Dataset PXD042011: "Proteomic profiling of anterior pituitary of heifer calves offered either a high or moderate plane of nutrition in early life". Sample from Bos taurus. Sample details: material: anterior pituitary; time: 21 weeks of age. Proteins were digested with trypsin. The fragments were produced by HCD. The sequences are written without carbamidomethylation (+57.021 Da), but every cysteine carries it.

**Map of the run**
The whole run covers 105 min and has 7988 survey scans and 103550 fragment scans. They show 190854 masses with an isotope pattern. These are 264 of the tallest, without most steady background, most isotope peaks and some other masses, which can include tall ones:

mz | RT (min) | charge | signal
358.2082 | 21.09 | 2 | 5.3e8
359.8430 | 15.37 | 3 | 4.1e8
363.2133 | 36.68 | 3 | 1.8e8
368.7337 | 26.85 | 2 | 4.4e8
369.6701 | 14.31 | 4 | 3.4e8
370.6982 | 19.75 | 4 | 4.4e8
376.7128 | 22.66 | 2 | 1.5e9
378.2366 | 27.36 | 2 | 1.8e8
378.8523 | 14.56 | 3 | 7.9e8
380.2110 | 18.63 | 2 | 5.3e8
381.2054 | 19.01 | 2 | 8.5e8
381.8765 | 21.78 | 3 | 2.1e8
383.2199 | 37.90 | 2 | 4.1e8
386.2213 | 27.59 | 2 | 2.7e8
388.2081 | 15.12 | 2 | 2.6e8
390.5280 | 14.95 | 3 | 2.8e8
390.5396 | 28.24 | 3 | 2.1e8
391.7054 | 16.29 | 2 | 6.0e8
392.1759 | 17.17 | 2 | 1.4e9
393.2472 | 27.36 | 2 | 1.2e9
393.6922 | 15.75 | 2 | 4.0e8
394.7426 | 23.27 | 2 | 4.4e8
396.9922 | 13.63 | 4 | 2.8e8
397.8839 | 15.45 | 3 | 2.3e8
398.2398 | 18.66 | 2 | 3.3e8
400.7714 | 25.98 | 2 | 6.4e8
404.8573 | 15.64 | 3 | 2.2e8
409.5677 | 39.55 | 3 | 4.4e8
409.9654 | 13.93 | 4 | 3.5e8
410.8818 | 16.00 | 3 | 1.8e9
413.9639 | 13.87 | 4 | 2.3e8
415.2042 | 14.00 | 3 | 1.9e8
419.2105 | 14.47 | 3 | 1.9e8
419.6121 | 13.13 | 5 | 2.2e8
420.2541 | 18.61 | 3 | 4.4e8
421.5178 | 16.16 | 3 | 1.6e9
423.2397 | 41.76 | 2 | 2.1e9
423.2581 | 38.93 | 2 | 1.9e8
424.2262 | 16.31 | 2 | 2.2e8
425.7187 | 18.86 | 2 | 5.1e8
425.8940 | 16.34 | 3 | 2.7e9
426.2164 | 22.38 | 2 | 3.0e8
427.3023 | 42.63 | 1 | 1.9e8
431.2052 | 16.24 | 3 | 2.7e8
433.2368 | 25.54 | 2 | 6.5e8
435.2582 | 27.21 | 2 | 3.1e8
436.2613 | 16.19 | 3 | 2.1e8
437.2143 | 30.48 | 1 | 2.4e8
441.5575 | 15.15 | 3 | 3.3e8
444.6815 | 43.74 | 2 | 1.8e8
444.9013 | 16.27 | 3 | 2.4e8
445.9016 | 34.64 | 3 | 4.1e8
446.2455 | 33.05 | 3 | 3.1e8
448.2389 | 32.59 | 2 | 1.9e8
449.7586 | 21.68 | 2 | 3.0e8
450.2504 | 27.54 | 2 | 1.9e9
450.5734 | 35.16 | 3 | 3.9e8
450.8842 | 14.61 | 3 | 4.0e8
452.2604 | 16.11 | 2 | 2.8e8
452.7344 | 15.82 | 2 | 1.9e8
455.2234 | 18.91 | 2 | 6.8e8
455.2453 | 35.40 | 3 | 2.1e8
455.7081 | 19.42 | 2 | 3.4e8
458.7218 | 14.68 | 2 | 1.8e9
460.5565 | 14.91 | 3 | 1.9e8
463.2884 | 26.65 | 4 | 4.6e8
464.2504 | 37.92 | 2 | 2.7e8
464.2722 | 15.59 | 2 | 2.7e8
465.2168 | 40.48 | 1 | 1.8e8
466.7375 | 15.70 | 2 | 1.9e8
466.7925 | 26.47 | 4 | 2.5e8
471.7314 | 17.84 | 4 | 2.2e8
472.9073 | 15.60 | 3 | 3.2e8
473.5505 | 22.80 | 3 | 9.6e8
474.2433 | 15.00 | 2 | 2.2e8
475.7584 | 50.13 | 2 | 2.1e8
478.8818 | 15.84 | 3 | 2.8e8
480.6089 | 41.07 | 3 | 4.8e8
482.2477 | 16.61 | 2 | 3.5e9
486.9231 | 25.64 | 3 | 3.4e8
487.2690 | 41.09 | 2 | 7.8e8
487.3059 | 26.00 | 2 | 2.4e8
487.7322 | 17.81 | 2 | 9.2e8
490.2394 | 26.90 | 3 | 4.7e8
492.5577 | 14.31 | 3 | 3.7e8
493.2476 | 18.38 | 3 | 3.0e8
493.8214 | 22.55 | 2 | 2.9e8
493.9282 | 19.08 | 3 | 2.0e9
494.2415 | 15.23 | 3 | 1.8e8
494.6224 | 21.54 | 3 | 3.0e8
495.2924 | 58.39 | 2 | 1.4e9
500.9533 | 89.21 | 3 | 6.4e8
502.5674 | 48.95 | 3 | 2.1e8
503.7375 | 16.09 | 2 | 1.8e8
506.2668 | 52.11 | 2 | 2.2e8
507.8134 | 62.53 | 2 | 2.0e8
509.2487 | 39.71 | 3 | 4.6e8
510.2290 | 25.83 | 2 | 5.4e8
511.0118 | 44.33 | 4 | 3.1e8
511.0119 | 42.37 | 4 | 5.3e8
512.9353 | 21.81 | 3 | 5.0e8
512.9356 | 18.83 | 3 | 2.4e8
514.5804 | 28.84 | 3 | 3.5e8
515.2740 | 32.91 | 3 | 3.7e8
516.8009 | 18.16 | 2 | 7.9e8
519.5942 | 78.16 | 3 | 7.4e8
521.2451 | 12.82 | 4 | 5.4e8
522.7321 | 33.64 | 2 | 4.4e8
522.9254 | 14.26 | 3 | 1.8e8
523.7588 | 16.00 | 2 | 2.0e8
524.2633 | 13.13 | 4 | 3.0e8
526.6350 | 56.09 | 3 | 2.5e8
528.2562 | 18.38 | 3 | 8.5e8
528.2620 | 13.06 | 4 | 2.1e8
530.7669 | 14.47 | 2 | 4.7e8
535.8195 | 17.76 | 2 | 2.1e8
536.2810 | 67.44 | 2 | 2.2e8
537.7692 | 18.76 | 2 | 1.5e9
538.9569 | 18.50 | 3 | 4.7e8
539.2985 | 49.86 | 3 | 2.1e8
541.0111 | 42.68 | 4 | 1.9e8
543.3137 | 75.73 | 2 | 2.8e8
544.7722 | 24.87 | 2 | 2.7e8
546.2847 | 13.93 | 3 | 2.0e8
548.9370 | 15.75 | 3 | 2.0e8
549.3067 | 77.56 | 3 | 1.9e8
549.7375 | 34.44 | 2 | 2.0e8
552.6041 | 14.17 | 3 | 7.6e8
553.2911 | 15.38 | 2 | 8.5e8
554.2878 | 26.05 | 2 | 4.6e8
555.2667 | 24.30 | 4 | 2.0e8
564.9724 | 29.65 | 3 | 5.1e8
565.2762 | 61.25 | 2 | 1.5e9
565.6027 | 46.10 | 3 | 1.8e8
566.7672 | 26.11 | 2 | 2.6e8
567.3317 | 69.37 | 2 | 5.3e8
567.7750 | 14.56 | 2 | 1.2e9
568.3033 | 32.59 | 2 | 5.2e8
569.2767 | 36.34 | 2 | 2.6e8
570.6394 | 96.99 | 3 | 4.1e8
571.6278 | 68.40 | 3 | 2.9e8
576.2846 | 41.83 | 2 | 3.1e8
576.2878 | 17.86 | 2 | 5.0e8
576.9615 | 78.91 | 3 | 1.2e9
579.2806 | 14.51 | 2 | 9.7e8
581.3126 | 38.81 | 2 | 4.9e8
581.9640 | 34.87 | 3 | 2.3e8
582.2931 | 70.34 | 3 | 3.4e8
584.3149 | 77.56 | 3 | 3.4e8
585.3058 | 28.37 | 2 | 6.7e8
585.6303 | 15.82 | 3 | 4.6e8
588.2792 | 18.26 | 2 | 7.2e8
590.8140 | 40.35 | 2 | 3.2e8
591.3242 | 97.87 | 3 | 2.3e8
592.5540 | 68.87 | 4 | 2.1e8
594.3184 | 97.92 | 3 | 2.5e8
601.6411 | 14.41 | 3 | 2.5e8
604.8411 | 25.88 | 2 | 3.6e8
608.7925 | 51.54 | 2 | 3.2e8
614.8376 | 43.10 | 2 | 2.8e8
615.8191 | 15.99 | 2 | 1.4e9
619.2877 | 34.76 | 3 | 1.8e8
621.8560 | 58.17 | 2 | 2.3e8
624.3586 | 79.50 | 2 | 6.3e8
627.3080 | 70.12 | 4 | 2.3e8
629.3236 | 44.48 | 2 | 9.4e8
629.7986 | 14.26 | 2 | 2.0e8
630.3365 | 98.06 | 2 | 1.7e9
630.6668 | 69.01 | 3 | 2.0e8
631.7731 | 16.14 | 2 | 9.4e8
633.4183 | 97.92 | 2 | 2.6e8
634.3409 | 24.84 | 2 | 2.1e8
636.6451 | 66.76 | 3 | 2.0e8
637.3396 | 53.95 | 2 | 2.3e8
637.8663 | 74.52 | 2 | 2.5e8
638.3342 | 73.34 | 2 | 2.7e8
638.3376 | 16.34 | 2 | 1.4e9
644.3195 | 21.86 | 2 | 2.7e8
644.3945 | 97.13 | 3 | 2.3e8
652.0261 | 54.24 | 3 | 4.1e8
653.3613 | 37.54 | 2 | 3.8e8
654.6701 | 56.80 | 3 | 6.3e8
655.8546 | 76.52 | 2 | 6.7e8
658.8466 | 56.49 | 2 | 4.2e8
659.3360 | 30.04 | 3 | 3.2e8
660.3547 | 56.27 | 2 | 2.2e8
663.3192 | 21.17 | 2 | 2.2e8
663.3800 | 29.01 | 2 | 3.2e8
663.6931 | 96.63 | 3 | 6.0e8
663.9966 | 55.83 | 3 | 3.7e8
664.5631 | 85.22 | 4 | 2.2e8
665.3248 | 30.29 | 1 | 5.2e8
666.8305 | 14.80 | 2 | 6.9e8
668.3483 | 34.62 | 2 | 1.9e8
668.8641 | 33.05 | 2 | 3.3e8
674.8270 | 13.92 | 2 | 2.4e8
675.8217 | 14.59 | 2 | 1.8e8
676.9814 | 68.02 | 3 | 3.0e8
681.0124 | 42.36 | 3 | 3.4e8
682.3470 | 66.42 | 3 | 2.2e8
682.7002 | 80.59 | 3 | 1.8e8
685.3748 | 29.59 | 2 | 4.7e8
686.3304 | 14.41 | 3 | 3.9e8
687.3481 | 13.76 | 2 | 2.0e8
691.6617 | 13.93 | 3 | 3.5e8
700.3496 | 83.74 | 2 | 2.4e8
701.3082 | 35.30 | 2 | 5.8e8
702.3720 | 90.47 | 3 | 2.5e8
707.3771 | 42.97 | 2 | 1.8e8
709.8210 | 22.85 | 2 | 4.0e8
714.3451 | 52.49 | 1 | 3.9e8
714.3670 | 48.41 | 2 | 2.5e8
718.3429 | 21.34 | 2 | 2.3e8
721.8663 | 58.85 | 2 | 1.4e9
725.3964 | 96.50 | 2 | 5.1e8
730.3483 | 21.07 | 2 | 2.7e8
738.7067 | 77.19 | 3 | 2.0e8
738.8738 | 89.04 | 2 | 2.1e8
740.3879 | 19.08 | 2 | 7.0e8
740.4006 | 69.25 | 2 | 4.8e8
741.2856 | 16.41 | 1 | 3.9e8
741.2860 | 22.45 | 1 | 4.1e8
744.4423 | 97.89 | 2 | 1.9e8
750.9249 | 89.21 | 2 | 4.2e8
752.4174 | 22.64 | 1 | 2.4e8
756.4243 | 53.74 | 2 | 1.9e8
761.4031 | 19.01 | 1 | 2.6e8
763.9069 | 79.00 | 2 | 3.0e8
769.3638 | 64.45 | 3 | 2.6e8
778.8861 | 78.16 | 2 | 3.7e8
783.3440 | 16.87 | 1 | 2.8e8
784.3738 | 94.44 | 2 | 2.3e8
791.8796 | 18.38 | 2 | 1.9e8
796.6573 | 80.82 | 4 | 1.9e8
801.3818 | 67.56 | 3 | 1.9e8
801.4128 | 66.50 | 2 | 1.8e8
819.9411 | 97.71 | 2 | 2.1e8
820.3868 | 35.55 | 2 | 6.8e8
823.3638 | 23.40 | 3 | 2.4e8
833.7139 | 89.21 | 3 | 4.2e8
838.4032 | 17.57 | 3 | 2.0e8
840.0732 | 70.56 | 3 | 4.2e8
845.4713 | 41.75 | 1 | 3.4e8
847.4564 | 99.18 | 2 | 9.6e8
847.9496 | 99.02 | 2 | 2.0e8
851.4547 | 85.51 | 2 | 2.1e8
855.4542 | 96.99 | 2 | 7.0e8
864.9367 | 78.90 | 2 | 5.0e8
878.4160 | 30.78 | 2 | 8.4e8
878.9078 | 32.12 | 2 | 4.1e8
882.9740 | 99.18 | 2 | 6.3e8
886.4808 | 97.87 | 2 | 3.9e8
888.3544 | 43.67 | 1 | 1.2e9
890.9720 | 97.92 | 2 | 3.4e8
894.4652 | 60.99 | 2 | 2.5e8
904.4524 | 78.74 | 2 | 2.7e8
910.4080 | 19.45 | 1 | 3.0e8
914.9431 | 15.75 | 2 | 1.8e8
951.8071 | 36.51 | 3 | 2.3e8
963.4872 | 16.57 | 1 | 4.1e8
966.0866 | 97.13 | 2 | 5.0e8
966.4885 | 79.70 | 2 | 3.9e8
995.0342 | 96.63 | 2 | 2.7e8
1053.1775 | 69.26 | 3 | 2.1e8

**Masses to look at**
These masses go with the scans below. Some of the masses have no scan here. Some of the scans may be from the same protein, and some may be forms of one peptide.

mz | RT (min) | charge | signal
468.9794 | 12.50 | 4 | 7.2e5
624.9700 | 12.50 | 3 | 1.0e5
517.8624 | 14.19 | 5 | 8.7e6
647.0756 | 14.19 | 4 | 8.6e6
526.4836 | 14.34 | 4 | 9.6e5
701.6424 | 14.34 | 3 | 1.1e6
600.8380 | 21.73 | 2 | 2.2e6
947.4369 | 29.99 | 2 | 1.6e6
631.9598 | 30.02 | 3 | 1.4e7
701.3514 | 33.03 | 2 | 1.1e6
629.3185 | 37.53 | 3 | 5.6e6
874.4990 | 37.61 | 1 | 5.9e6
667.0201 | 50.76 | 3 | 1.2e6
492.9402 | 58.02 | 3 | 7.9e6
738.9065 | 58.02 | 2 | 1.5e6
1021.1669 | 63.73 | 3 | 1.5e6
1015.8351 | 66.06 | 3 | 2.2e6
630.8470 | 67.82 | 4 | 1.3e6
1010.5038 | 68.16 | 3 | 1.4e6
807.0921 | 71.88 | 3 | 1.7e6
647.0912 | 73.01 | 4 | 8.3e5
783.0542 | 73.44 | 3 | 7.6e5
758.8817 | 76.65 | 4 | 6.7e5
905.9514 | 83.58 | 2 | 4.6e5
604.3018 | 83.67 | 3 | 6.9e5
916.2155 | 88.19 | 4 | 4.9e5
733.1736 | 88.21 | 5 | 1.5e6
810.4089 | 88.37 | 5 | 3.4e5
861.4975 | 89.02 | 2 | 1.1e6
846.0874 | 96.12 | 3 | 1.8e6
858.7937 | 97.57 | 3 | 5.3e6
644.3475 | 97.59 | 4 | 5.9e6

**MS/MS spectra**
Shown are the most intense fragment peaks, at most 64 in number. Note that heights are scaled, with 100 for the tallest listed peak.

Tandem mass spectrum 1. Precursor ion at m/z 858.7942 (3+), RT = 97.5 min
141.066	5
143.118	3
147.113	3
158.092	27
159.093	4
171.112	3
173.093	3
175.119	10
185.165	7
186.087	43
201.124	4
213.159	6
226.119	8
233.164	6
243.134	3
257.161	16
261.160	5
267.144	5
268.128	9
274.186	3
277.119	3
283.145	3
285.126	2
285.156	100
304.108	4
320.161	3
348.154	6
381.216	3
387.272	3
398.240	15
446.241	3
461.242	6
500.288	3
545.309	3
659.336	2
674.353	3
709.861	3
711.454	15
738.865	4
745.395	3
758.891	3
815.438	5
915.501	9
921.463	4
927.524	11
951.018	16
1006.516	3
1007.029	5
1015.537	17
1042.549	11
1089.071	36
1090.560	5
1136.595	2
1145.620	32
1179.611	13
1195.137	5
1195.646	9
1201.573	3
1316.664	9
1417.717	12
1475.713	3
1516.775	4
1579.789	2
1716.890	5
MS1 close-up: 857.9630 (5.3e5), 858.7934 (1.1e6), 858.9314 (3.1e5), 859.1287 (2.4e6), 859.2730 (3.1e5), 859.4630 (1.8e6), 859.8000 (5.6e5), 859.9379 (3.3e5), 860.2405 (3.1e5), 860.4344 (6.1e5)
Peak assignments: 285.156 is b3+, 186.087 is b2+, 1089.071 is y19++, 1145.620 is y20++, 158.092 is a2+, 1015.537 is y18++, 951.018 is y17++, 257.161 is a3+, 398.240 is b4+, 711.454 is y6+, 1179.611 is y10+, 1417.717 is y12+, 1042.549 is y9+, 927.524 is y8+, 175.119 is y1+, 915.501 is y16++, 268.128 is b3-NH3+, 1195.646 is y21++ isotope, 1316.664 is y11+, 185.165 is internal-VL-CO, 461.242 is internal-LFEA, 213.159 is internal-VL, 348.154 is internal-FEA, 233.164 is internal-LF-CO, 267.144 is b3-H2O+, 1195.137 is y21++, 815.438 is y14++, 1007.029 is y18-NH3++, 1716.890 is y15+, 261.160 is internal-LF, 1516.775 is y13+, 201.124 is internal-IS, 387.272 is y3+, 277.119 is internal-FE, 274.186 is y2+, 758.891 is y13++, 674.353 is b6+, 143.118 is internal-AV-CO, 545.309 is b5+, 381.216 is b4-NH3+, 745.395 is b7+, 171.112 is internal-AV, 1136.595 is y20-H2O++
Peptide call: NAVLFEAISLVTHHDSEPNLLVR 0.99
Source protein: AP-2 complex subunit alpha-2 (AP2A2, Q0VCK5)

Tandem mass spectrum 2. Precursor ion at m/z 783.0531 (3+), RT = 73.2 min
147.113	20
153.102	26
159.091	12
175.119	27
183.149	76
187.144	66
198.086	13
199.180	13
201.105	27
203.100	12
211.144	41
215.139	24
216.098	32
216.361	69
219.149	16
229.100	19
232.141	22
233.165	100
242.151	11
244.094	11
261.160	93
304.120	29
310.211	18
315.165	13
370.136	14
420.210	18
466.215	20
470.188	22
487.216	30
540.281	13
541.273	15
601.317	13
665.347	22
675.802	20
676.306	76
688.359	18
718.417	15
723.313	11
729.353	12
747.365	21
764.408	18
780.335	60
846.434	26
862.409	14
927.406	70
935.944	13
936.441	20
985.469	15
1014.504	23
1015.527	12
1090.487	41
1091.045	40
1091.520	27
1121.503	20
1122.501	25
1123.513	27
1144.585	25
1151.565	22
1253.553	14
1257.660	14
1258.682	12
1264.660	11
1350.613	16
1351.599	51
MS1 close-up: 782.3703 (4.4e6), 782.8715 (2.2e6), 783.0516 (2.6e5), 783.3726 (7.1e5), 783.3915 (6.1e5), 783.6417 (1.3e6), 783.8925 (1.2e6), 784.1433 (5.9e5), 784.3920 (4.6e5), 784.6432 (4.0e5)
Peak assignments: 927.406 is y9+, 780.335 is y8+, 1090.487 is y10+, 1144.585 is b11+, 147.113 is y1+, 420.210 is y4+, 718.417 is b7+, 1257.660 is b12+, 315.165 is y3-H2O+, 723.313 is y7+
Peptide call: GPLLHISPAEELYFGSTDSGEK 0.90
Source protein: Motile sperm domain containing 2 (MOSPD2, A0AAA9T770)

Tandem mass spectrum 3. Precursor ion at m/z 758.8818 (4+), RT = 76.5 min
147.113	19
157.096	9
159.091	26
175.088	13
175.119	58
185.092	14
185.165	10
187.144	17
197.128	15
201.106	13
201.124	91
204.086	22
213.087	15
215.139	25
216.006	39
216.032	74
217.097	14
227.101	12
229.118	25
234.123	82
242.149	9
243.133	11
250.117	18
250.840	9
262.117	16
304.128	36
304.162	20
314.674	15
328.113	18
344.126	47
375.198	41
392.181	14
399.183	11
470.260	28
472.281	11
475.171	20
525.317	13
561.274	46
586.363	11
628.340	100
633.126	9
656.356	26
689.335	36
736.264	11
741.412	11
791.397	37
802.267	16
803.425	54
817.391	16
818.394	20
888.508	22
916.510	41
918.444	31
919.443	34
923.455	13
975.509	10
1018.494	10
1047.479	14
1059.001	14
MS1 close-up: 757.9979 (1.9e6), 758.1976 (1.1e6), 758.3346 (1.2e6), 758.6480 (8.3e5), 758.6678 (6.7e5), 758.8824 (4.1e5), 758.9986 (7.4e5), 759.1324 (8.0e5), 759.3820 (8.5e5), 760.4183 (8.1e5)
Peak assignments: 803.425 is b7+, 916.510 is b8+, 918.444 is b16++, 470.260 is y4+, 656.356 is b6+, 888.508 is a8+, 147.113 is y1+, 817.391 is b21+++, 1059.001 is y18++, 525.317 is b5+
Peptide call: GRPITMFIPSDVENYDDIRTELPPEK 0.90
Source protein: Echinoderm microtubule-associated protein-like 4 (EML4, A0AAA9S0H3)

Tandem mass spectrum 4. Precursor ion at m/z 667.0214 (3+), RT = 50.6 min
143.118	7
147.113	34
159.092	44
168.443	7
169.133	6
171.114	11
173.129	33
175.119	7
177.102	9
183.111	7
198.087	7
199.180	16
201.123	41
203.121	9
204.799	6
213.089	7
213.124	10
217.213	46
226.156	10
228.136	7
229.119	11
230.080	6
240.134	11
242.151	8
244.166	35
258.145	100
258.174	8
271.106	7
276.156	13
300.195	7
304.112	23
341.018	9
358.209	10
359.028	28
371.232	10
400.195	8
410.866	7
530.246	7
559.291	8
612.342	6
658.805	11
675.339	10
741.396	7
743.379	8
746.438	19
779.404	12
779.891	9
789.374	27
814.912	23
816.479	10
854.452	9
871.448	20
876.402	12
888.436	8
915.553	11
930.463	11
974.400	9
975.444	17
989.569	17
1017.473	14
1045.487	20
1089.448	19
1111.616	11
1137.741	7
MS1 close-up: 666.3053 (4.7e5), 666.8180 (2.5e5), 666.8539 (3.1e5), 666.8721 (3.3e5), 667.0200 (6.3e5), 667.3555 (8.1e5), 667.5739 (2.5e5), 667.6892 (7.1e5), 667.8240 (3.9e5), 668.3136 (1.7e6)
Peak assignments: 258.145 is b3+, 147.113 is y1+, 789.374 is y7+, 814.912 is y15++, 871.448 is y16++, 1017.473 is y9+, 276.156 is y2+, 779.404 is y14++, 1111.616 is b11+, 240.134 is b3-H2O+, 371.232 is b4+, 675.339 is y6+, 888.436 is y8+, 242.151 is internal-LAG, 400.195 is internal-AGDR
Peptide call: SGLLAGDRLVEVNGENVEK 0.99
Source protein: Na(+)/H(+) exchange regulatory cofactor NHE-RF1 (NHERF1, Q3SZK8)

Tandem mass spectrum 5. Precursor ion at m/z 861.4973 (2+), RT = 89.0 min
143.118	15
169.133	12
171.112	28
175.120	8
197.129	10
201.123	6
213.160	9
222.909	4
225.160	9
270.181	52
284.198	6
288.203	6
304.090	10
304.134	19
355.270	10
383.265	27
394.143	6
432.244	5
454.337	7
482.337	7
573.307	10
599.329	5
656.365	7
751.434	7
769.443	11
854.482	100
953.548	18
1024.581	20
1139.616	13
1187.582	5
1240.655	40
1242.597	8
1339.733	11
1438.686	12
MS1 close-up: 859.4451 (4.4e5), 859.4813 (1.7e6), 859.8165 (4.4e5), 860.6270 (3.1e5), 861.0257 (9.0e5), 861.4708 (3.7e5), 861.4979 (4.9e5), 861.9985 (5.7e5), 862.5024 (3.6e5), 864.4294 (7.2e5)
Peak assignments: 854.482 is y9+, 270.181 is b3+, 1240.655 is y13+, 171.112 is b2+, 383.265 is b4+, 1024.581 is y11+, 953.548 is y10+, 143.118 is a2+, 1139.616 is y12+, 169.133 is internal-VP-CO, 769.443 is b8+, 1339.733 is y14+, 355.270 is a4+, 197.129 is internal-VP, 573.307 is y6+, 213.160 is internal-LV, 175.120 is y1+, 454.337 is a5+, 482.337 is b5+, 751.434 is b8-H2O+, 201.123 is internal-VT, 284.198 is internal-LGL
Peptide call: GLVLVTDAVPALGLGNGR 0.99
Source protein: N-acetylglucosamine-6-phosphate deacetylase (AMDHD2, A7MBC0)

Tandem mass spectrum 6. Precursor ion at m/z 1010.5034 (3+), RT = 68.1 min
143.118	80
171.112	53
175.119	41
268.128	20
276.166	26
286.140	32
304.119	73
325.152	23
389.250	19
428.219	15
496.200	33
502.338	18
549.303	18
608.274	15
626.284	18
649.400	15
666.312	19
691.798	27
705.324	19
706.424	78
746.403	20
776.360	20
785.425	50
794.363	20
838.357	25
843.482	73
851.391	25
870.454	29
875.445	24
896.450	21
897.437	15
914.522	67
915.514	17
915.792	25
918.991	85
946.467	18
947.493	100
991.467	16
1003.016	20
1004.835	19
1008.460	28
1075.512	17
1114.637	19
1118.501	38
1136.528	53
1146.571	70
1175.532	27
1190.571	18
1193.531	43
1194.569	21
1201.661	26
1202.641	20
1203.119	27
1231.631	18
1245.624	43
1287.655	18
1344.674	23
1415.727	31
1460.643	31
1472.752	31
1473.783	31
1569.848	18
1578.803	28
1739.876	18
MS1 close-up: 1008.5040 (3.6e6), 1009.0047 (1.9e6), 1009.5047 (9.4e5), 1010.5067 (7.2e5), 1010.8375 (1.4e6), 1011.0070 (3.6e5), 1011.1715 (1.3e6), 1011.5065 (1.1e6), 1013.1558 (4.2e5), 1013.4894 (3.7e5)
Peak assignments: 947.493 is y19++, 918.991 is y18++, 143.118 is a2+, 706.424 is y6+, 843.482 is y7+, 914.522 is y8+, 171.112 is b2+, 1136.528 is b12+, 785.425 is y15++, 1193.531 is b13+, 175.119 is y1+, 1118.501 is b12-H2O+, 496.200 is internal-P(ox)P(ox)GPD, 286.140 is b3+, 1460.643 is b16+, 870.454 is y17++, 1008.460 is b11+, 1175.532 is b13-H2O+, 1201.661 is y11+, 276.166 is y2+, 838.357 is b9+, 325.152 is b4-H2O+, 1003.016 is y20-NH3++, 268.128 is b3-H2O+, 1114.637 is y10+, 389.250 is y3+, 1004.835 is prec-NH3+++, 705.324 is b8-H2O+, 502.338 is y4+, 549.303 is y10-NH3++, 1287.655 is y26++, 1739.876 is y17+, 1569.848 is y15+, 626.284 is b7+, 608.274 is b7-H2O+, 649.400 is y5+
Peptide call: GLDGP(ox)P(ox)GPDGLQGPP(ox)GPP(ox)GTSSIAHGFLITR 0.65 / GLDGPP(ox)GP(ox)DGLQGPP(ox)GPP(ox)GTSSIAHGFLITR 0.05 / another sequence or form 0.30
These differ only in where the modification sits.
Source protein: Collagen type IV alpha 5 chain (COL4A5, A0A3Q1M0M2), if the peptide is right

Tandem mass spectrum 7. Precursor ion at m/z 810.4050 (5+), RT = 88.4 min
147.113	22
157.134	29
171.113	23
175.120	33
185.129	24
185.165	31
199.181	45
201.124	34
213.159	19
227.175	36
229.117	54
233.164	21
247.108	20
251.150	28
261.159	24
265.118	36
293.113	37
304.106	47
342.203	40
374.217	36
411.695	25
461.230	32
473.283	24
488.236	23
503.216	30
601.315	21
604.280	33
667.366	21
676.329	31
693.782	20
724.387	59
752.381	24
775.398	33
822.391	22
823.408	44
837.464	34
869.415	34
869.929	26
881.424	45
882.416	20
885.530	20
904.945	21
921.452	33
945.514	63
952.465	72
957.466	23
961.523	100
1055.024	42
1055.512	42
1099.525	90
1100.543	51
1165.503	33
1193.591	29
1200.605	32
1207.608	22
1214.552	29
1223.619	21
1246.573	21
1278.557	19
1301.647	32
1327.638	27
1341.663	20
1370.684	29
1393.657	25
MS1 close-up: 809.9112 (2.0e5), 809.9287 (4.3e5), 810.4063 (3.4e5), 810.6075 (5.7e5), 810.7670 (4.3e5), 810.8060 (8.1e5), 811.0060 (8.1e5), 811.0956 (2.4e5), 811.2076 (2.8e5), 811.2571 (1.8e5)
Peak assignments: 952.465 is y18-H2O++, 724.387 is y7+, 1055.512 is b19-NH3++, 1055.024 is b19-H2O++, 374.217 is y3+, 869.415 is y16++, 837.464 is y8+, 175.120 is y1+, 921.452 is b8+, 775.398 is y14++, 1200.605 is y11+, 1301.647 is y12+, 461.230 is b8++, 411.695 is b7++, 473.283 is y4+, 822.391 is b7+, 904.945 is y17++, 667.366 is y6+
Peptide call: DDRLGQHVPTLHPTSEELTIAGMTFTTFDLGGHVQAR 0.90
Source protein: Small COPII coat GTPase SAR1B (SAR1B, Q3T0T7)

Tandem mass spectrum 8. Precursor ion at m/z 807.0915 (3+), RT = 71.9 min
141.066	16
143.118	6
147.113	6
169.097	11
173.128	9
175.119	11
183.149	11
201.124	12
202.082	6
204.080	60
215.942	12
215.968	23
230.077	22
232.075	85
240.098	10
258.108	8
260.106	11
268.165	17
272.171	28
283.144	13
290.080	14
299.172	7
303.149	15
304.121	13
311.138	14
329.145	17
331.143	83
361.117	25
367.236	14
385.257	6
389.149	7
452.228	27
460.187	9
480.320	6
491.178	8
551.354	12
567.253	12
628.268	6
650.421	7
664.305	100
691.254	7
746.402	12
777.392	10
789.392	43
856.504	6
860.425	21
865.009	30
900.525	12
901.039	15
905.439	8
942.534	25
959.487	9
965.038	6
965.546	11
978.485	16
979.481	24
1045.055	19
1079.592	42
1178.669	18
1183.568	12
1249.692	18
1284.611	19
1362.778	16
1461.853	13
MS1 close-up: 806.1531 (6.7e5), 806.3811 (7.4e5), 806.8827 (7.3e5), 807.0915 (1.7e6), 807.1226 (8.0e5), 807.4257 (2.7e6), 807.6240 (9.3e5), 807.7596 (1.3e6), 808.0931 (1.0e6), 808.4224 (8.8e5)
Peak assignments: 232.075 is b2+, 331.143 is b3+, 204.080 is a2+, 1079.592 is y9+, 865.009 is y16++, 272.171 is y2+, 361.117 is internal-CEA, 942.534 is y8+, 1045.055 is y19++, 1249.692 is y11+, 1178.669 is y10+, 268.165 is internal-PAV, 1362.778 is y12+, 303.149 is a3+, 367.236 is internal-PAVV, 290.080 is internal-CE, 1461.853 is y13+, 900.525 is y17++, 551.354 is internal-PAVVIA, 260.106 is internal-VC, 175.119 is y1+, 965.546 is y18++ isotope, 169.097 is internal-AP, 460.187 is internal-AVCE, 491.178 is b4+, 691.254 is b6+, 389.149 is internal-VCE, 480.320 is internal-PAVVI, 385.257 is y3+, 965.038 is y18++, 856.504 is y16-NH3++
Peptide call: CAVCEAPAVVIAVHSQTIQIPR 0.99
Source protein: Collagen type IV alpha 5 chain (COL4A5, A0A3Q1M0M2)

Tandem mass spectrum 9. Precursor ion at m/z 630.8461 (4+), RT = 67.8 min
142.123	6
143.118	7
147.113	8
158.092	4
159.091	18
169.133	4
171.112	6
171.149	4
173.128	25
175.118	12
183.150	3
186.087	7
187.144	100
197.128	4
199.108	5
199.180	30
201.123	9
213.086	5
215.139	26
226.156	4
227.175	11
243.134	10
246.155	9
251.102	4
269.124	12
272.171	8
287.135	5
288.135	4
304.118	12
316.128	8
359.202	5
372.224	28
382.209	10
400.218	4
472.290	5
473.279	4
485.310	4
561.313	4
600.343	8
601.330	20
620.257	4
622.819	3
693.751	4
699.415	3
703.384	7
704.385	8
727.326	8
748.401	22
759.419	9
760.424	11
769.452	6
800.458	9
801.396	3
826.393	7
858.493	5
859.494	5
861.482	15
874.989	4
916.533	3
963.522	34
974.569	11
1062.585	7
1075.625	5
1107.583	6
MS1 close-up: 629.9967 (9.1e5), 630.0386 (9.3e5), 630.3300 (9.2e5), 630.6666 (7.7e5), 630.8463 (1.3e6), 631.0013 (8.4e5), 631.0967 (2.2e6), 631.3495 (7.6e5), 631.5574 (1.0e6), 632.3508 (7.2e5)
Peak assignments: 187.144 is a2+, 963.522 is y8+, 215.139 is b2+, 159.091 is imm. W, 175.118 is y1+, 800.458 is y7+, 272.171 is y2+, 600.343 is y5+, 1062.585 is y9+, 472.290 is y4+, 359.202 is y3+, 197.128 is b2-H2O+, 561.313 is internal-PINHV, 874.989 is y15++, 158.092 is y1-NH3+, 699.415 is y6+
Peptide call: TILEWEPKPINHVYTVQISPR 0.99
Source protein: Tissue factor (F3, P30931)

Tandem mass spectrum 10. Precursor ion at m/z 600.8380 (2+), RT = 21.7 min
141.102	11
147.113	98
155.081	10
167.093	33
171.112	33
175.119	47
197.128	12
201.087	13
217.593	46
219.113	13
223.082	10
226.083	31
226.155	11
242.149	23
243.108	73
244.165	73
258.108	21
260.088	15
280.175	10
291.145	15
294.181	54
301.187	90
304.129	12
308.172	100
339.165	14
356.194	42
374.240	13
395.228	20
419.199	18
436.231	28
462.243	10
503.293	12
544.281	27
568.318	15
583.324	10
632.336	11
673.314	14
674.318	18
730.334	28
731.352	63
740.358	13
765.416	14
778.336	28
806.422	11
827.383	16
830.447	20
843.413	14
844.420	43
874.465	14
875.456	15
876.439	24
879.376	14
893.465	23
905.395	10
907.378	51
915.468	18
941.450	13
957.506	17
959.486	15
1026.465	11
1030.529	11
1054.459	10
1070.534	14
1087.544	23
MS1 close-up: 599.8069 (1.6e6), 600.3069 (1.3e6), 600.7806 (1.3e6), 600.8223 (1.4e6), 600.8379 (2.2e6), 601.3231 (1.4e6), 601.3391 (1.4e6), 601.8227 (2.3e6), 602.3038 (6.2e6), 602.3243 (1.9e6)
Peak assignments: 175.119 is y1+, 874.465 is y7+, 503.293 is y4+, 632.336 is y5+
Peptide call: GRLELELQSR 0.70 / GLRELELQSR 0.05 / another sequence or form 0.25
The peaks leave doubt about the order of one residue pair.
Source protein: Calcium release activated channel regulator 2B (CRACR2B, G3X7C2), if the peptide is right

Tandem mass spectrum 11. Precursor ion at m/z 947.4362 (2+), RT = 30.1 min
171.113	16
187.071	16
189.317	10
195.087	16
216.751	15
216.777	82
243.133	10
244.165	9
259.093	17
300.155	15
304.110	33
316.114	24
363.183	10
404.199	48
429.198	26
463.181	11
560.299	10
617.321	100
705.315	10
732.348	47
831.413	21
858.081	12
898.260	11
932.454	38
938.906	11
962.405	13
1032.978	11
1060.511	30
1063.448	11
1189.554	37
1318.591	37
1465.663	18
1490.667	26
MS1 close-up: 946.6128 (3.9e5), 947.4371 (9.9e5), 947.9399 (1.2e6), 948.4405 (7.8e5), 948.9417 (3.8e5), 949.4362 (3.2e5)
Peak assignments: 617.321 is y5+, 404.199 is y3+, 732.348 is y6+, 932.454 is y8+, 1189.554 is y10+, 1318.591 is y11+, 1060.511 is y9+, 1490.667 is b13+, 429.198 is b4+, 316.114 is internal-GEE, 831.413 is y7+, 1465.663 is y12+, 259.093 is internal-EE, 171.113 is b2+, 187.071 is internal-GE, 300.155 is b3+, 962.405 is b8+, 1063.448 is b9+, 463.181 is internal-GEEF, 938.906 is prec-NH3++, 705.315 is b6+, 560.299 is y4+
Peptide call: IGEEFEEQTVDGRPCK 0.99
Source protein: Cellular retinoic acid-binding protein 2 (CRABP2, Q5PXY7)

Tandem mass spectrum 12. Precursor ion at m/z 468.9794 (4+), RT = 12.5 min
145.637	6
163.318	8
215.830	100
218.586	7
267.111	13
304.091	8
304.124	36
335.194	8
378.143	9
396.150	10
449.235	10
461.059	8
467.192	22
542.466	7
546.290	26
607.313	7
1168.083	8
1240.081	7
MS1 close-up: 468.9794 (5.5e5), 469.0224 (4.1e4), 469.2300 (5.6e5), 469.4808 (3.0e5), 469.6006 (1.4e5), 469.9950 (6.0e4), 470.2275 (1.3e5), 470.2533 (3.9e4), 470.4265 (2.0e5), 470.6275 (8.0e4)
Peak assignments: 546.290 is y5+, 467.192 is b4+, 267.111 is b2+, 449.235 is y4+, 396.150 is b3+, 378.143 is b3-H2O+, 335.194 is y3+
Peptide call: HEEAPGHRPTTNPNTSK 0.90
Source protein: Cysteine and glycine-rich protein 1 (CSRP1, Q3MHY1)

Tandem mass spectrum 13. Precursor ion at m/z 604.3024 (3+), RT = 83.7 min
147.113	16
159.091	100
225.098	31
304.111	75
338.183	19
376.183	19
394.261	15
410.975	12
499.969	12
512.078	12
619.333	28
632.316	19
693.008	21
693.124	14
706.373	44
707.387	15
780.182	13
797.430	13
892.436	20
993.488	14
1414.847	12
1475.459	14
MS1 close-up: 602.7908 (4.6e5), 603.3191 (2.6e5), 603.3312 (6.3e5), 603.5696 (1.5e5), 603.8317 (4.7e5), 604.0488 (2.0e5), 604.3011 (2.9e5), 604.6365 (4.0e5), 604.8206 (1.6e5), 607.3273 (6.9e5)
Peak assignments: 159.091 is imm. W, 706.373 is y7+, 225.098 is b2+, 619.333 is y6+, 892.436 is y8+, 338.183 is b3+, 632.316 is b5+, 147.113 is y1+, 993.488 is y9+
Peptide call: SHIFFWTWSGNSLTK 0.99
Source protein: Echinoderm microtubule-associated protein-like 4 (EML4, A0AAA9S0H3)

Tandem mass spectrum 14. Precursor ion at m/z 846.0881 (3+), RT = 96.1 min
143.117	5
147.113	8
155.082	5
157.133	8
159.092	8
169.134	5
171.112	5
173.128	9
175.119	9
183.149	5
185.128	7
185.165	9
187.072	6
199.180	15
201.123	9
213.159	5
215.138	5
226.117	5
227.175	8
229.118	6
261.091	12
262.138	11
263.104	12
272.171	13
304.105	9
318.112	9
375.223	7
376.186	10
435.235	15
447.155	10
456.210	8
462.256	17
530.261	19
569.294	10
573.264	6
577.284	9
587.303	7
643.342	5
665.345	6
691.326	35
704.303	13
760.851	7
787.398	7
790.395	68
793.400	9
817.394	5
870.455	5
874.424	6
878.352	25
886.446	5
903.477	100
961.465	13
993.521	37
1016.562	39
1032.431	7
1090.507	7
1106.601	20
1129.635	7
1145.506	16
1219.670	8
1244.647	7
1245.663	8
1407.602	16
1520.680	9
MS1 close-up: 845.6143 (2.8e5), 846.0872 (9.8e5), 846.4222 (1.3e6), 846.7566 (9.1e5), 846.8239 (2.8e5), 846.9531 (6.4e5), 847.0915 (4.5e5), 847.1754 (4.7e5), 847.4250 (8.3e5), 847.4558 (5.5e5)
Peak assignments: 903.477 is y8+, 790.395 is y7+, 1016.562 is y9+, 993.521 is y18-NH3++, 691.326 is y6+, 878.352 is b8+, 530.261 is internal-PGLFD, 462.256 is y4+, 1145.506 is b11+, 1407.602 is b13+, 199.180 is internal-LI-CO, 704.303 is b13++, 261.091 is internal-ME, 263.104 is internal-FD, 262.138 is y2+, 376.186 is internal-LFD, 447.155 is b4+, 173.128 is internal-SL-CO, 1520.680 is b14+, 318.112 is b3+, 201.123 is internal-SL, 577.284 is y5+, 185.165 is internal-IV-CO, 227.175 is internal-LI, 147.113 is y1+, 375.223 is y3+, 1032.431 is b10+, 1129.635 is y10+, 760.851 is b14++, 187.072 is b2+, 573.264 is b11++, 229.118 is internal-DL, 143.117 is internal-GL-CO, 886.446 is y8-NH3+, 817.394 is b15++, 643.342 is internal-PGLFDL, 171.112 is internal-GL, 155.082 is internal-PG, 213.159 is internal-IV
Peptide call: ADMESSKEPGLFDLIIVNDSLDK 0.99
Source protein: Guanylate kinase (GUK1, P46195)

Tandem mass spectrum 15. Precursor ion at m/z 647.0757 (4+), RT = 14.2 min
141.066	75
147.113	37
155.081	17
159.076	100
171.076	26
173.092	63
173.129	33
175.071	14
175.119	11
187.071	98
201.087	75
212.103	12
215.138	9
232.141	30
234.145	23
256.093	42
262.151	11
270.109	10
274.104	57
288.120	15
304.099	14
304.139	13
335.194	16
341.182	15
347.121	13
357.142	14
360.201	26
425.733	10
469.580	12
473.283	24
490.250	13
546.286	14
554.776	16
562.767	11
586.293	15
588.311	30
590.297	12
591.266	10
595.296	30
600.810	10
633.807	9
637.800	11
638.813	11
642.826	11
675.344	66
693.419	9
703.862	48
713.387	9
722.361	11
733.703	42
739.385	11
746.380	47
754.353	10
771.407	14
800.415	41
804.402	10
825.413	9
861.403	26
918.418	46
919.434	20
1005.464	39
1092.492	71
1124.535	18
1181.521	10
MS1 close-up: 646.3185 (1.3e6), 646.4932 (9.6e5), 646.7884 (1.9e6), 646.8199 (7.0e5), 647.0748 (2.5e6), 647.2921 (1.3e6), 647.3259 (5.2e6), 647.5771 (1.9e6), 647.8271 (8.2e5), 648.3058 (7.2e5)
Peak assignments: 159.076 is a2+, 187.071 is b2+, 274.104 is b3+, 703.862 is y13++, 256.093 is b3-H2O+, 733.703 is y20+++, 800.415 is y22+++, 147.113 is y1+, 234.145 is y2+, 335.194 is y3+, 554.776 is b10++, 546.286 is y5+, 771.407 is y21+++, 490.250 is b9++, 590.297 is b11++, 469.580 is y13+++, 739.385 is y14++, 642.826 is prec-NH3++++, 638.813 is b12++, 425.733 is b8++, 713.387 is b7+
Peptide call: GESLGIRHEEAPGHRPTTNPNTSK 0.99
Source protein: Cysteine and glycine-rich protein 1 (CSRP1, Q3MHY1)

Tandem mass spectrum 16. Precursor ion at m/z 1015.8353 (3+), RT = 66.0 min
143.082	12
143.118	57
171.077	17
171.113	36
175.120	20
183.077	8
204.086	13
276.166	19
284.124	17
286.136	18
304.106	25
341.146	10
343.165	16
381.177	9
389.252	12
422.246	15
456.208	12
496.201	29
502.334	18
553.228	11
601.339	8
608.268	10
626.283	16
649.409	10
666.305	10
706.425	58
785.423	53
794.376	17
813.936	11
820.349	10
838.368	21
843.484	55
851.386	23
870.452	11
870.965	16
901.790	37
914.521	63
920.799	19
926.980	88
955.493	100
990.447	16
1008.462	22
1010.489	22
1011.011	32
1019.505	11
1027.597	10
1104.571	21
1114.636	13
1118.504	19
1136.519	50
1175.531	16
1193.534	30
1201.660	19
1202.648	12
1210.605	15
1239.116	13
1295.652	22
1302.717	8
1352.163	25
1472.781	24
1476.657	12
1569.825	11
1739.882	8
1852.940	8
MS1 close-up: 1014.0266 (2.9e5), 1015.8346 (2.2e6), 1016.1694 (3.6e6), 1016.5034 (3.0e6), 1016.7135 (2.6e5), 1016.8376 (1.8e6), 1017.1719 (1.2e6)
Peak assignments: 955.493 is y19++, 926.980 is y18++, 914.521 is y8+, 706.425 is y6+, 143.118 is a2+, 843.484 is y7+, 785.423 is y15++, 1136.519 is b12+, 171.113 is b2+, 1011.011 is y20-NH3++, 1193.534 is b13+, 496.201 is internal-P(ox)P(ox)GPD, 1352.163 is y27++, 1472.781 is y14+, 1008.462 is b11+, 1295.652 is y26++, 1104.571 is y22++, 838.368 is b9+, 175.120 is y1+, 1201.660 is y11+, 276.166 is y2+, 1118.504 is b12-H2O+, 286.136 is b3+, 502.334 is y4+, 284.124 is internal-GP(ox)P(ox), 171.077 is internal-GP(ox), 626.283 is b7+, 343.165 is b4+, 990.447 is b11-H2O+, 1175.531 is b13-H2O+, 1210.605 is y24++, 422.246 is y7++, 1114.636 is y10+, 1239.116 is y25++, 1476.657 is b16+, 389.252 is y3+, 456.208 is b5+, 143.082 is internal-GP(ox)-CO, 813.936 is y16++, 553.228 is internal-P(ox)P(ox)GPDG, 870.452 is y17++, 1019.505 is y20++, 1569.825 is y15+, 820.349 is b9-H2O+, 341.146 is internal-GP(ox)P(ox)G, 608.268 is b7-H2O+, 649.409 is y5+, 1027.597 is y9+, 381.177 is internal-P(ox)P(ox)GP, 601.339 is y11++, 1302.717 is y12+, 1852.940 is y18+, 1739.882 is y17+
Peptide call: GLDGP(ox)P(ox)GPDGLQGP(ox)P(ox)GPP(ox)GTSSIAHGFLITR 0.75 / another sequence or form 0.25
Source protein: Collagen type IV alpha 5 chain (COL4A5, A0A3Q1M0M2), if the peptide is right

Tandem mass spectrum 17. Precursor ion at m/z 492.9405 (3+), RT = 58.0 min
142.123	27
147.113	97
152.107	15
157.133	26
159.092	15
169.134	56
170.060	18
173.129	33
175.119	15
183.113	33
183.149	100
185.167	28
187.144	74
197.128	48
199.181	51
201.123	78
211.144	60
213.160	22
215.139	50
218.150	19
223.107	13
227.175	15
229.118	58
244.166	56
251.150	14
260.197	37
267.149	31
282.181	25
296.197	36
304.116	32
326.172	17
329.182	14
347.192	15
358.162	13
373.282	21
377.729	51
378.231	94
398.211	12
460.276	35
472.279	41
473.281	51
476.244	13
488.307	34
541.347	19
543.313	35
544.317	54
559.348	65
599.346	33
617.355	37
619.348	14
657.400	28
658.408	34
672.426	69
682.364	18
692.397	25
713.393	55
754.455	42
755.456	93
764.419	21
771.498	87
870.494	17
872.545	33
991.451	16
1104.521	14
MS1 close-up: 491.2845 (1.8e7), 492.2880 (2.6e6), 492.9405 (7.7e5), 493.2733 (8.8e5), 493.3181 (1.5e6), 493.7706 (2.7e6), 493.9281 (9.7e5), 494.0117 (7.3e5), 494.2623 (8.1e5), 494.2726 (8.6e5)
Peak assignments: 147.113 is y1+, 187.144 is y3++, 713.393 is b6+, 199.181 is a2+, 617.355 is y5+, 260.197 is y2+, 488.307 is y4+, 599.346 is b5+, 373.282 is y3+, 764.419 is y6+, 682.364 is y11++, 227.175 is b2+, 1104.521 is b9+, 358.162 is internal-EDL
Peptide call: IIRSENFEDLLK 0.99
Source protein: Cellular retinoic acid-binding protein 2 (CRABP2, Q5PXY7)

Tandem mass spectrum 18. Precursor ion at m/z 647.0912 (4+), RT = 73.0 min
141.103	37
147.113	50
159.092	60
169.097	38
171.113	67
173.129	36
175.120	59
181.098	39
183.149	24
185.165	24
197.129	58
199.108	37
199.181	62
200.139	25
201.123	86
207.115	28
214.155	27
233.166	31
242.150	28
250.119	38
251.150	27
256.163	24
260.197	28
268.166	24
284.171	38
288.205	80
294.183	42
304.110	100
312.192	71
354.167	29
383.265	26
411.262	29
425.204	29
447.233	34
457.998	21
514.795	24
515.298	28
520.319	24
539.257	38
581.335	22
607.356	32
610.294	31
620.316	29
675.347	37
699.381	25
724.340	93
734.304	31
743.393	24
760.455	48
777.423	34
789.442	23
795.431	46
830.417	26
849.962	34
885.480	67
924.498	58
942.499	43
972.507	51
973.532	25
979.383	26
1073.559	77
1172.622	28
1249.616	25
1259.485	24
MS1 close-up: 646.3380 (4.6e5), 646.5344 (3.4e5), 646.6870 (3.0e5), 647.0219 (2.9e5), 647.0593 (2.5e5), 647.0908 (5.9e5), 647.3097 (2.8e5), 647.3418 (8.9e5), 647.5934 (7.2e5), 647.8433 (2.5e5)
Peak assignments: 1073.559 is y9+, 312.192 is internal-PTL, 885.480 is y7+, 199.181 is a2+, 924.498 is b9-H2O+, 972.507 is y8+, 147.113 is y1+, 795.431 is b8+, 942.499 is b9+, 284.171 is y2+, 675.347 is y5+, 447.233 is y3+, 777.423 is b8-H2O+, 607.356 is b6+, 1172.622 is y10+
Peptide call: ILSHGVTSFCPTLVTSPLEVYHK 0.99
Source protein: N-acetylglucosamine-6-phosphate deacetylase (AMDHD2, A7MBC0)

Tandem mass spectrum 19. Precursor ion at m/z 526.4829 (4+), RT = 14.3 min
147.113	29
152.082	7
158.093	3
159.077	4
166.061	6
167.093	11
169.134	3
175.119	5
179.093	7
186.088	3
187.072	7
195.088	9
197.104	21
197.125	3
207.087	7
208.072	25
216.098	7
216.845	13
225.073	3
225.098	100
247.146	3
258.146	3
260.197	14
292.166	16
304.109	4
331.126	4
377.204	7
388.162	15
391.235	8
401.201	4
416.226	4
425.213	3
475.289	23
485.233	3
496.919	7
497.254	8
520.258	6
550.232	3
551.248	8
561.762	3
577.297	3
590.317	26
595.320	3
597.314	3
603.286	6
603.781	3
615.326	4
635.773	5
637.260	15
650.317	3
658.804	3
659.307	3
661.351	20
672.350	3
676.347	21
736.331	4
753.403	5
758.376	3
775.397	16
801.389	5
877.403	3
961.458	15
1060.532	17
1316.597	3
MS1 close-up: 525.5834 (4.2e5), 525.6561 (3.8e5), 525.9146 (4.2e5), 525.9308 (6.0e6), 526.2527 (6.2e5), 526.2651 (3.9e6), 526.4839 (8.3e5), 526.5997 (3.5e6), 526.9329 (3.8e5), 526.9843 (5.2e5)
Peak assignments: 147.113 is y1+, 637.260 is y5+, 207.087 is b4-NH3++, 635.773 is b12++, 736.331 is y6+, 550.232 is y4+, 258.146 is y2-H2O+
Peptide call: KGEDEDKGPPCGPVSCNEK 0.90
Source protein: a variant or close relative of Proteasome activator complex subunit 1 (PSME1, Q4U5R3)

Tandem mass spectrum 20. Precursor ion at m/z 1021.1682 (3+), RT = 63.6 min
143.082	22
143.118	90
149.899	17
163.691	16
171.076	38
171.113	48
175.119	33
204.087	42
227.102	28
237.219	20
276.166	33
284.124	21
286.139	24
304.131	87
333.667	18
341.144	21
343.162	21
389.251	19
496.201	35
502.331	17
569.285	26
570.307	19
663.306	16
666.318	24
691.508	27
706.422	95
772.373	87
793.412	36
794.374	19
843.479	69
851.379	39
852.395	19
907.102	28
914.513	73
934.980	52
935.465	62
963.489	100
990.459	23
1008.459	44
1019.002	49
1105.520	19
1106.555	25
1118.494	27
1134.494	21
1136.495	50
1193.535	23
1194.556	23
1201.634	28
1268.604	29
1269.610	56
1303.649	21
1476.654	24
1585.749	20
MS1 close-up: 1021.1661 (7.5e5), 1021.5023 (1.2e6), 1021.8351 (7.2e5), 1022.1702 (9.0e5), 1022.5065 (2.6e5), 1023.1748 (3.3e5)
Peak assignments: 963.489 is y19++, 706.422 is y6+, 143.118 is a2+, 914.513 is y8+, 843.479 is y7+, 934.980 is y18++, 1019.002 is y20-NH3++, 171.113 is b2+, 1008.459 is b11+, 171.076 is internal-GP(ox), 793.412 is y15++, 496.201 is internal-P(ox)P(ox)GPD, 175.119 is y1+, 276.166 is y2+, 227.102 is internal-P(ox)P(ox), 1118.494 is b12-H2O+, 286.139 is b3+, 1476.654 is b16+, 1193.535 is b13+, 990.459 is b11-H2O+, 143.082 is internal-GP(ox)-CO, 1303.649 is y26++, 284.124 is internal-GP(ox)P(ox), 343.162 is b4+, 341.144 is internal-GP(ox)P(ox)G, 389.251 is y3+, 502.331 is y4+
Peptide call: GLDGP(ox)P(ox)GPDGLQGP(ox)P(ox)GP(ox)P(ox)GTSSIAHGFLITR 0.50 / GLDGPP(ox)GP(ox)DGLQGP(ox)P(ox)GP(ox)P(ox)GTSSIAHGFLITR 0.15 / another sequence or form 0.35
These differ only in where the modification sits.
Source protein: Collagen type IV alpha 5 chain (COL4A5, A0A3Q1M0M2), if the peptide is right

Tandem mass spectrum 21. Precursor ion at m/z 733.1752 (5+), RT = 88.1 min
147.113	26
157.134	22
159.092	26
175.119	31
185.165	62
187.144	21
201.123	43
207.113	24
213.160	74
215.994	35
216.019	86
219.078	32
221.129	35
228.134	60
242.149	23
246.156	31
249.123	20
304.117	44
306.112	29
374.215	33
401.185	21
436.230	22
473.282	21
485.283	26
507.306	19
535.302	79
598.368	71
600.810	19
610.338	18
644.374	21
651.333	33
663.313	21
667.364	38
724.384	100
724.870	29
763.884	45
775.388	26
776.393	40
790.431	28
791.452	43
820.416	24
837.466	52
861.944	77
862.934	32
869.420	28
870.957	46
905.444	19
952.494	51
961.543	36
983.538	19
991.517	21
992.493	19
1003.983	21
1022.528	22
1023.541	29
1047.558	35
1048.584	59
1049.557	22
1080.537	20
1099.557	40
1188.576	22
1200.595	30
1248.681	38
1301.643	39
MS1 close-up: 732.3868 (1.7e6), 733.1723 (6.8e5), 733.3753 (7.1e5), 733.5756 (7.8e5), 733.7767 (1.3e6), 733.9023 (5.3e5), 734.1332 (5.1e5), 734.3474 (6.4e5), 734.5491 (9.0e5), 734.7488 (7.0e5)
Relative to scan 7, the neutral mass is about 386.15 Da lighter. The peaks in common include that scan's y4+, y6+, y7+, y8+, y11+, y12+, y14++ and y16++. Moved by the same mass: scan 7's b8+ to 535.302 (b5+ here).
Peak assignments: 724.384 is y7+, 535.302 is b5+, 861.944 is b16-H2O++, 228.134 is internal-VQ, 837.466 is y8+, 952.494 is y9+, 870.957 is b16++, 763.884 is b14++, 1099.557 is y10+, 1301.643 is y12+, 667.364 is y6+, 221.129 is internal-TF-CO, 651.333 is y12++, 374.215 is y3+, 175.119 is y1+, 246.156 is y2+, 1200.595 is y11+, 724.870 is y13++, 869.420 is y16++, 775.388 is y14++, 820.416 is b15++, 242.149 is internal-IAG, 436.230 is b4+, 1188.576 is y22-H2O++, 991.517 is b19++, 473.282 is y4+, 249.123 is internal-TF, 983.538 is b9+, 507.306 is a5+, 600.810 is y11++, 610.338 is y5+
Peptide call: LGQHVPTLHPTSEELTIAGMTFTTFDLGGHVQAR 0.99
Source protein: Small COPII coat GTPase SAR1B (SAR1B, Q3T0T7)

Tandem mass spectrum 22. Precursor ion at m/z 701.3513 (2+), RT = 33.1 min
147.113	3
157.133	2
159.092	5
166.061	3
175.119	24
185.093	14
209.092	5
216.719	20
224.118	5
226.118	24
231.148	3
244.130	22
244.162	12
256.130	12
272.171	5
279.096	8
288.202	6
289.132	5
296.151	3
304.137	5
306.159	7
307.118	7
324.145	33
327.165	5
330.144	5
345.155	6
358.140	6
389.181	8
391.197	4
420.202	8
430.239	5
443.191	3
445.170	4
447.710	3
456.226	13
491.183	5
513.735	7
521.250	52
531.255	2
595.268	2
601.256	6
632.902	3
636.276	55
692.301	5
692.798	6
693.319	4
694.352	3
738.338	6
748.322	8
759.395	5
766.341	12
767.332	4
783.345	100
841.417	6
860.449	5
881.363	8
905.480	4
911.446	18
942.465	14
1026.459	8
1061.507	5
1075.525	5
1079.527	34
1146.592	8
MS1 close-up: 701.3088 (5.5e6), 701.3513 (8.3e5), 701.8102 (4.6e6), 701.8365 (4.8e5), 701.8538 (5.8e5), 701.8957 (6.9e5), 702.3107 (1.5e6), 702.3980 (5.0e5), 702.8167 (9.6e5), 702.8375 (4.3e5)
Peak assignments: 175.119 is y1+, 185.093 is b2+, 256.130 is b3+, 1146.592 is y11+, 860.449 is y8+, 430.239 is y4+, 327.165 is b4+, 759.395 is y7+, 272.171 is y2+, 1075.525 is y10+
Peptide call: (ac)-AAAASQTSLESAPR 0.90
Source protein: Queuine tRNA-ribosyltransferase catalytic subunit 1 (QTRT1, F1MCU6)

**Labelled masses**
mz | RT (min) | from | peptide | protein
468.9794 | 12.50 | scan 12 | HEEAPGHRPTTNPNTSK | CSRP1
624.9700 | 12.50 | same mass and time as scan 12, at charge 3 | HEEAPGHRPTTNPNTSK | CSRP1
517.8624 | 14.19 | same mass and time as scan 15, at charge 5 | GESLGIRHEEAPGHRPTTNPNTSK | CSRP1
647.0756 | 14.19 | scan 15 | GESLGIRHEEAPGHRPTTNPNTSK | CSRP1
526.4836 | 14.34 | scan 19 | KGEDEDKGPPCGPVSCNEK | a variant or close relative of PSME1
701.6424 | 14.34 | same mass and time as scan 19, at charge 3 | KGEDEDKGPPCGPVSCNEK | a variant or close relative of PSME1
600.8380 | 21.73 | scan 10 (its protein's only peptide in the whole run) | GRLELELQSR (uncertain) | CRACR2B, if the peptide is right (rests on one peptide)
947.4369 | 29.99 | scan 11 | IGEEFEEQTVDGRPCK | CRABP2
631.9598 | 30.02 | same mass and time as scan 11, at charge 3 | IGEEFEEQTVDGRPCK | CRABP2
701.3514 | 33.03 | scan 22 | (ac)-AAAASQTSLESAPR | QTRT1
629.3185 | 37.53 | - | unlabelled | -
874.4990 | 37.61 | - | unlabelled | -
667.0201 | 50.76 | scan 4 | SGLLAGDRLVEVNGENVEK | NHERF1
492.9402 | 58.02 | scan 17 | IIRSENFEDLLK | CRABP2
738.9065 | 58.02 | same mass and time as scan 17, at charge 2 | IIRSENFEDLLK | CRABP2
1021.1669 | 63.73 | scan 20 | GLDGP(ox)P(ox)GPDGLQGP(ox)P(ox)GP(ox)P(ox)GTSSIAHGFLITR (uncertain) | COL4A5, if the peptide is right
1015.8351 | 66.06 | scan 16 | GLDGP(ox)P(ox)GPDGLQGP(ox)P(ox)GPP(ox)GTSSIAHGFLITR (uncertain) | COL4A5, if the peptide is right
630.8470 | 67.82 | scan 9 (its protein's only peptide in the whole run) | TILEWEPKPINHVYTVQISPR | F3 (rests on one peptide)
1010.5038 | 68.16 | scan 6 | GLDGP(ox)P(ox)GPDGLQGPP(ox)GPP(ox)GTSSIAHGFLITR (uncertain) | COL4A5, if the peptide is right
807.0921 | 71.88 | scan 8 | CAVCEAPAVVIAVHSQTIQIPR | COL4A5
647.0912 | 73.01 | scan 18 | ILSHGVTSFCPTLVTSPLEVYHK | AMDHD2
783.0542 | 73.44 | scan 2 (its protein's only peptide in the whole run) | GPLLHISPAEELYFGSTDSGEK | MOSPD2 (rests on one peptide)
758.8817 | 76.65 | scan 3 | GRPITMFIPSDVENYDDIRTELPPEK | EML4
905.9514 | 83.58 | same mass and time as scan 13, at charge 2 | SHIFFWTWSGNSLTK | EML4
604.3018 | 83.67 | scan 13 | SHIFFWTWSGNSLTK | EML4
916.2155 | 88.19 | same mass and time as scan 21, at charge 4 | LGQHVPTLHPTSEELTIAGMTFTTFDLGGHVQAR | SAR1B
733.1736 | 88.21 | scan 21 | LGQHVPTLHPTSEELTIAGMTFTTFDLGGHVQAR | SAR1B
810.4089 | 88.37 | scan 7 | DDRLGQHVPTLHPTSEELTIAGMTFTTFDLGGHVQAR | SAR1B
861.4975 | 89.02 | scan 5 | GLVLVTDAVPALGLGNGR | AMDHD2
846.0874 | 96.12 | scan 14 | ADMESSKEPGLFDLIIVNDSLDK | GUK1
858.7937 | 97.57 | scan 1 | NAVLFEAISLVTHHDSEPNLLVR | AP2A2
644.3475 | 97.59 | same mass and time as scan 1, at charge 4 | NAVLFEAISLVTHHDSEPNLLVR | AP2A2

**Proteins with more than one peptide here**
- Scans 3 and 13: 2 peptides of Echinoderm microtubule-associated protein-like 4 (EML4, A0AAA9S0H3). These scans cover residues 261-286 and 459-473 of its 1009 residues.
- Scans 5 and 18: 2 peptides of N-acetylglucosamine-6-phosphate deacetylase (AMDHD2, A7MBC0). These scans cover residues 98-120 and 288-305 of its 409 residues.
- Scans 7 and 21: 2 peptides of Small COPII coat GTPase SAR1B (SAR1B, Q3T0T7). These scans cover residues 47-83 of its 198 residues.
- Scans 11 and 17: 2 peptides of Cellular retinoic acid-binding protein 2 (CRABP2, Q5PXY7). These scans cover residues 10-21 and 68-83 of its 138 residues.
- Scans 12 and 15: 2 peptides of Cysteine and glycine-rich protein 1 (CSRP1, Q3MHY1). These scans cover residues 85-108 of its 193 residues.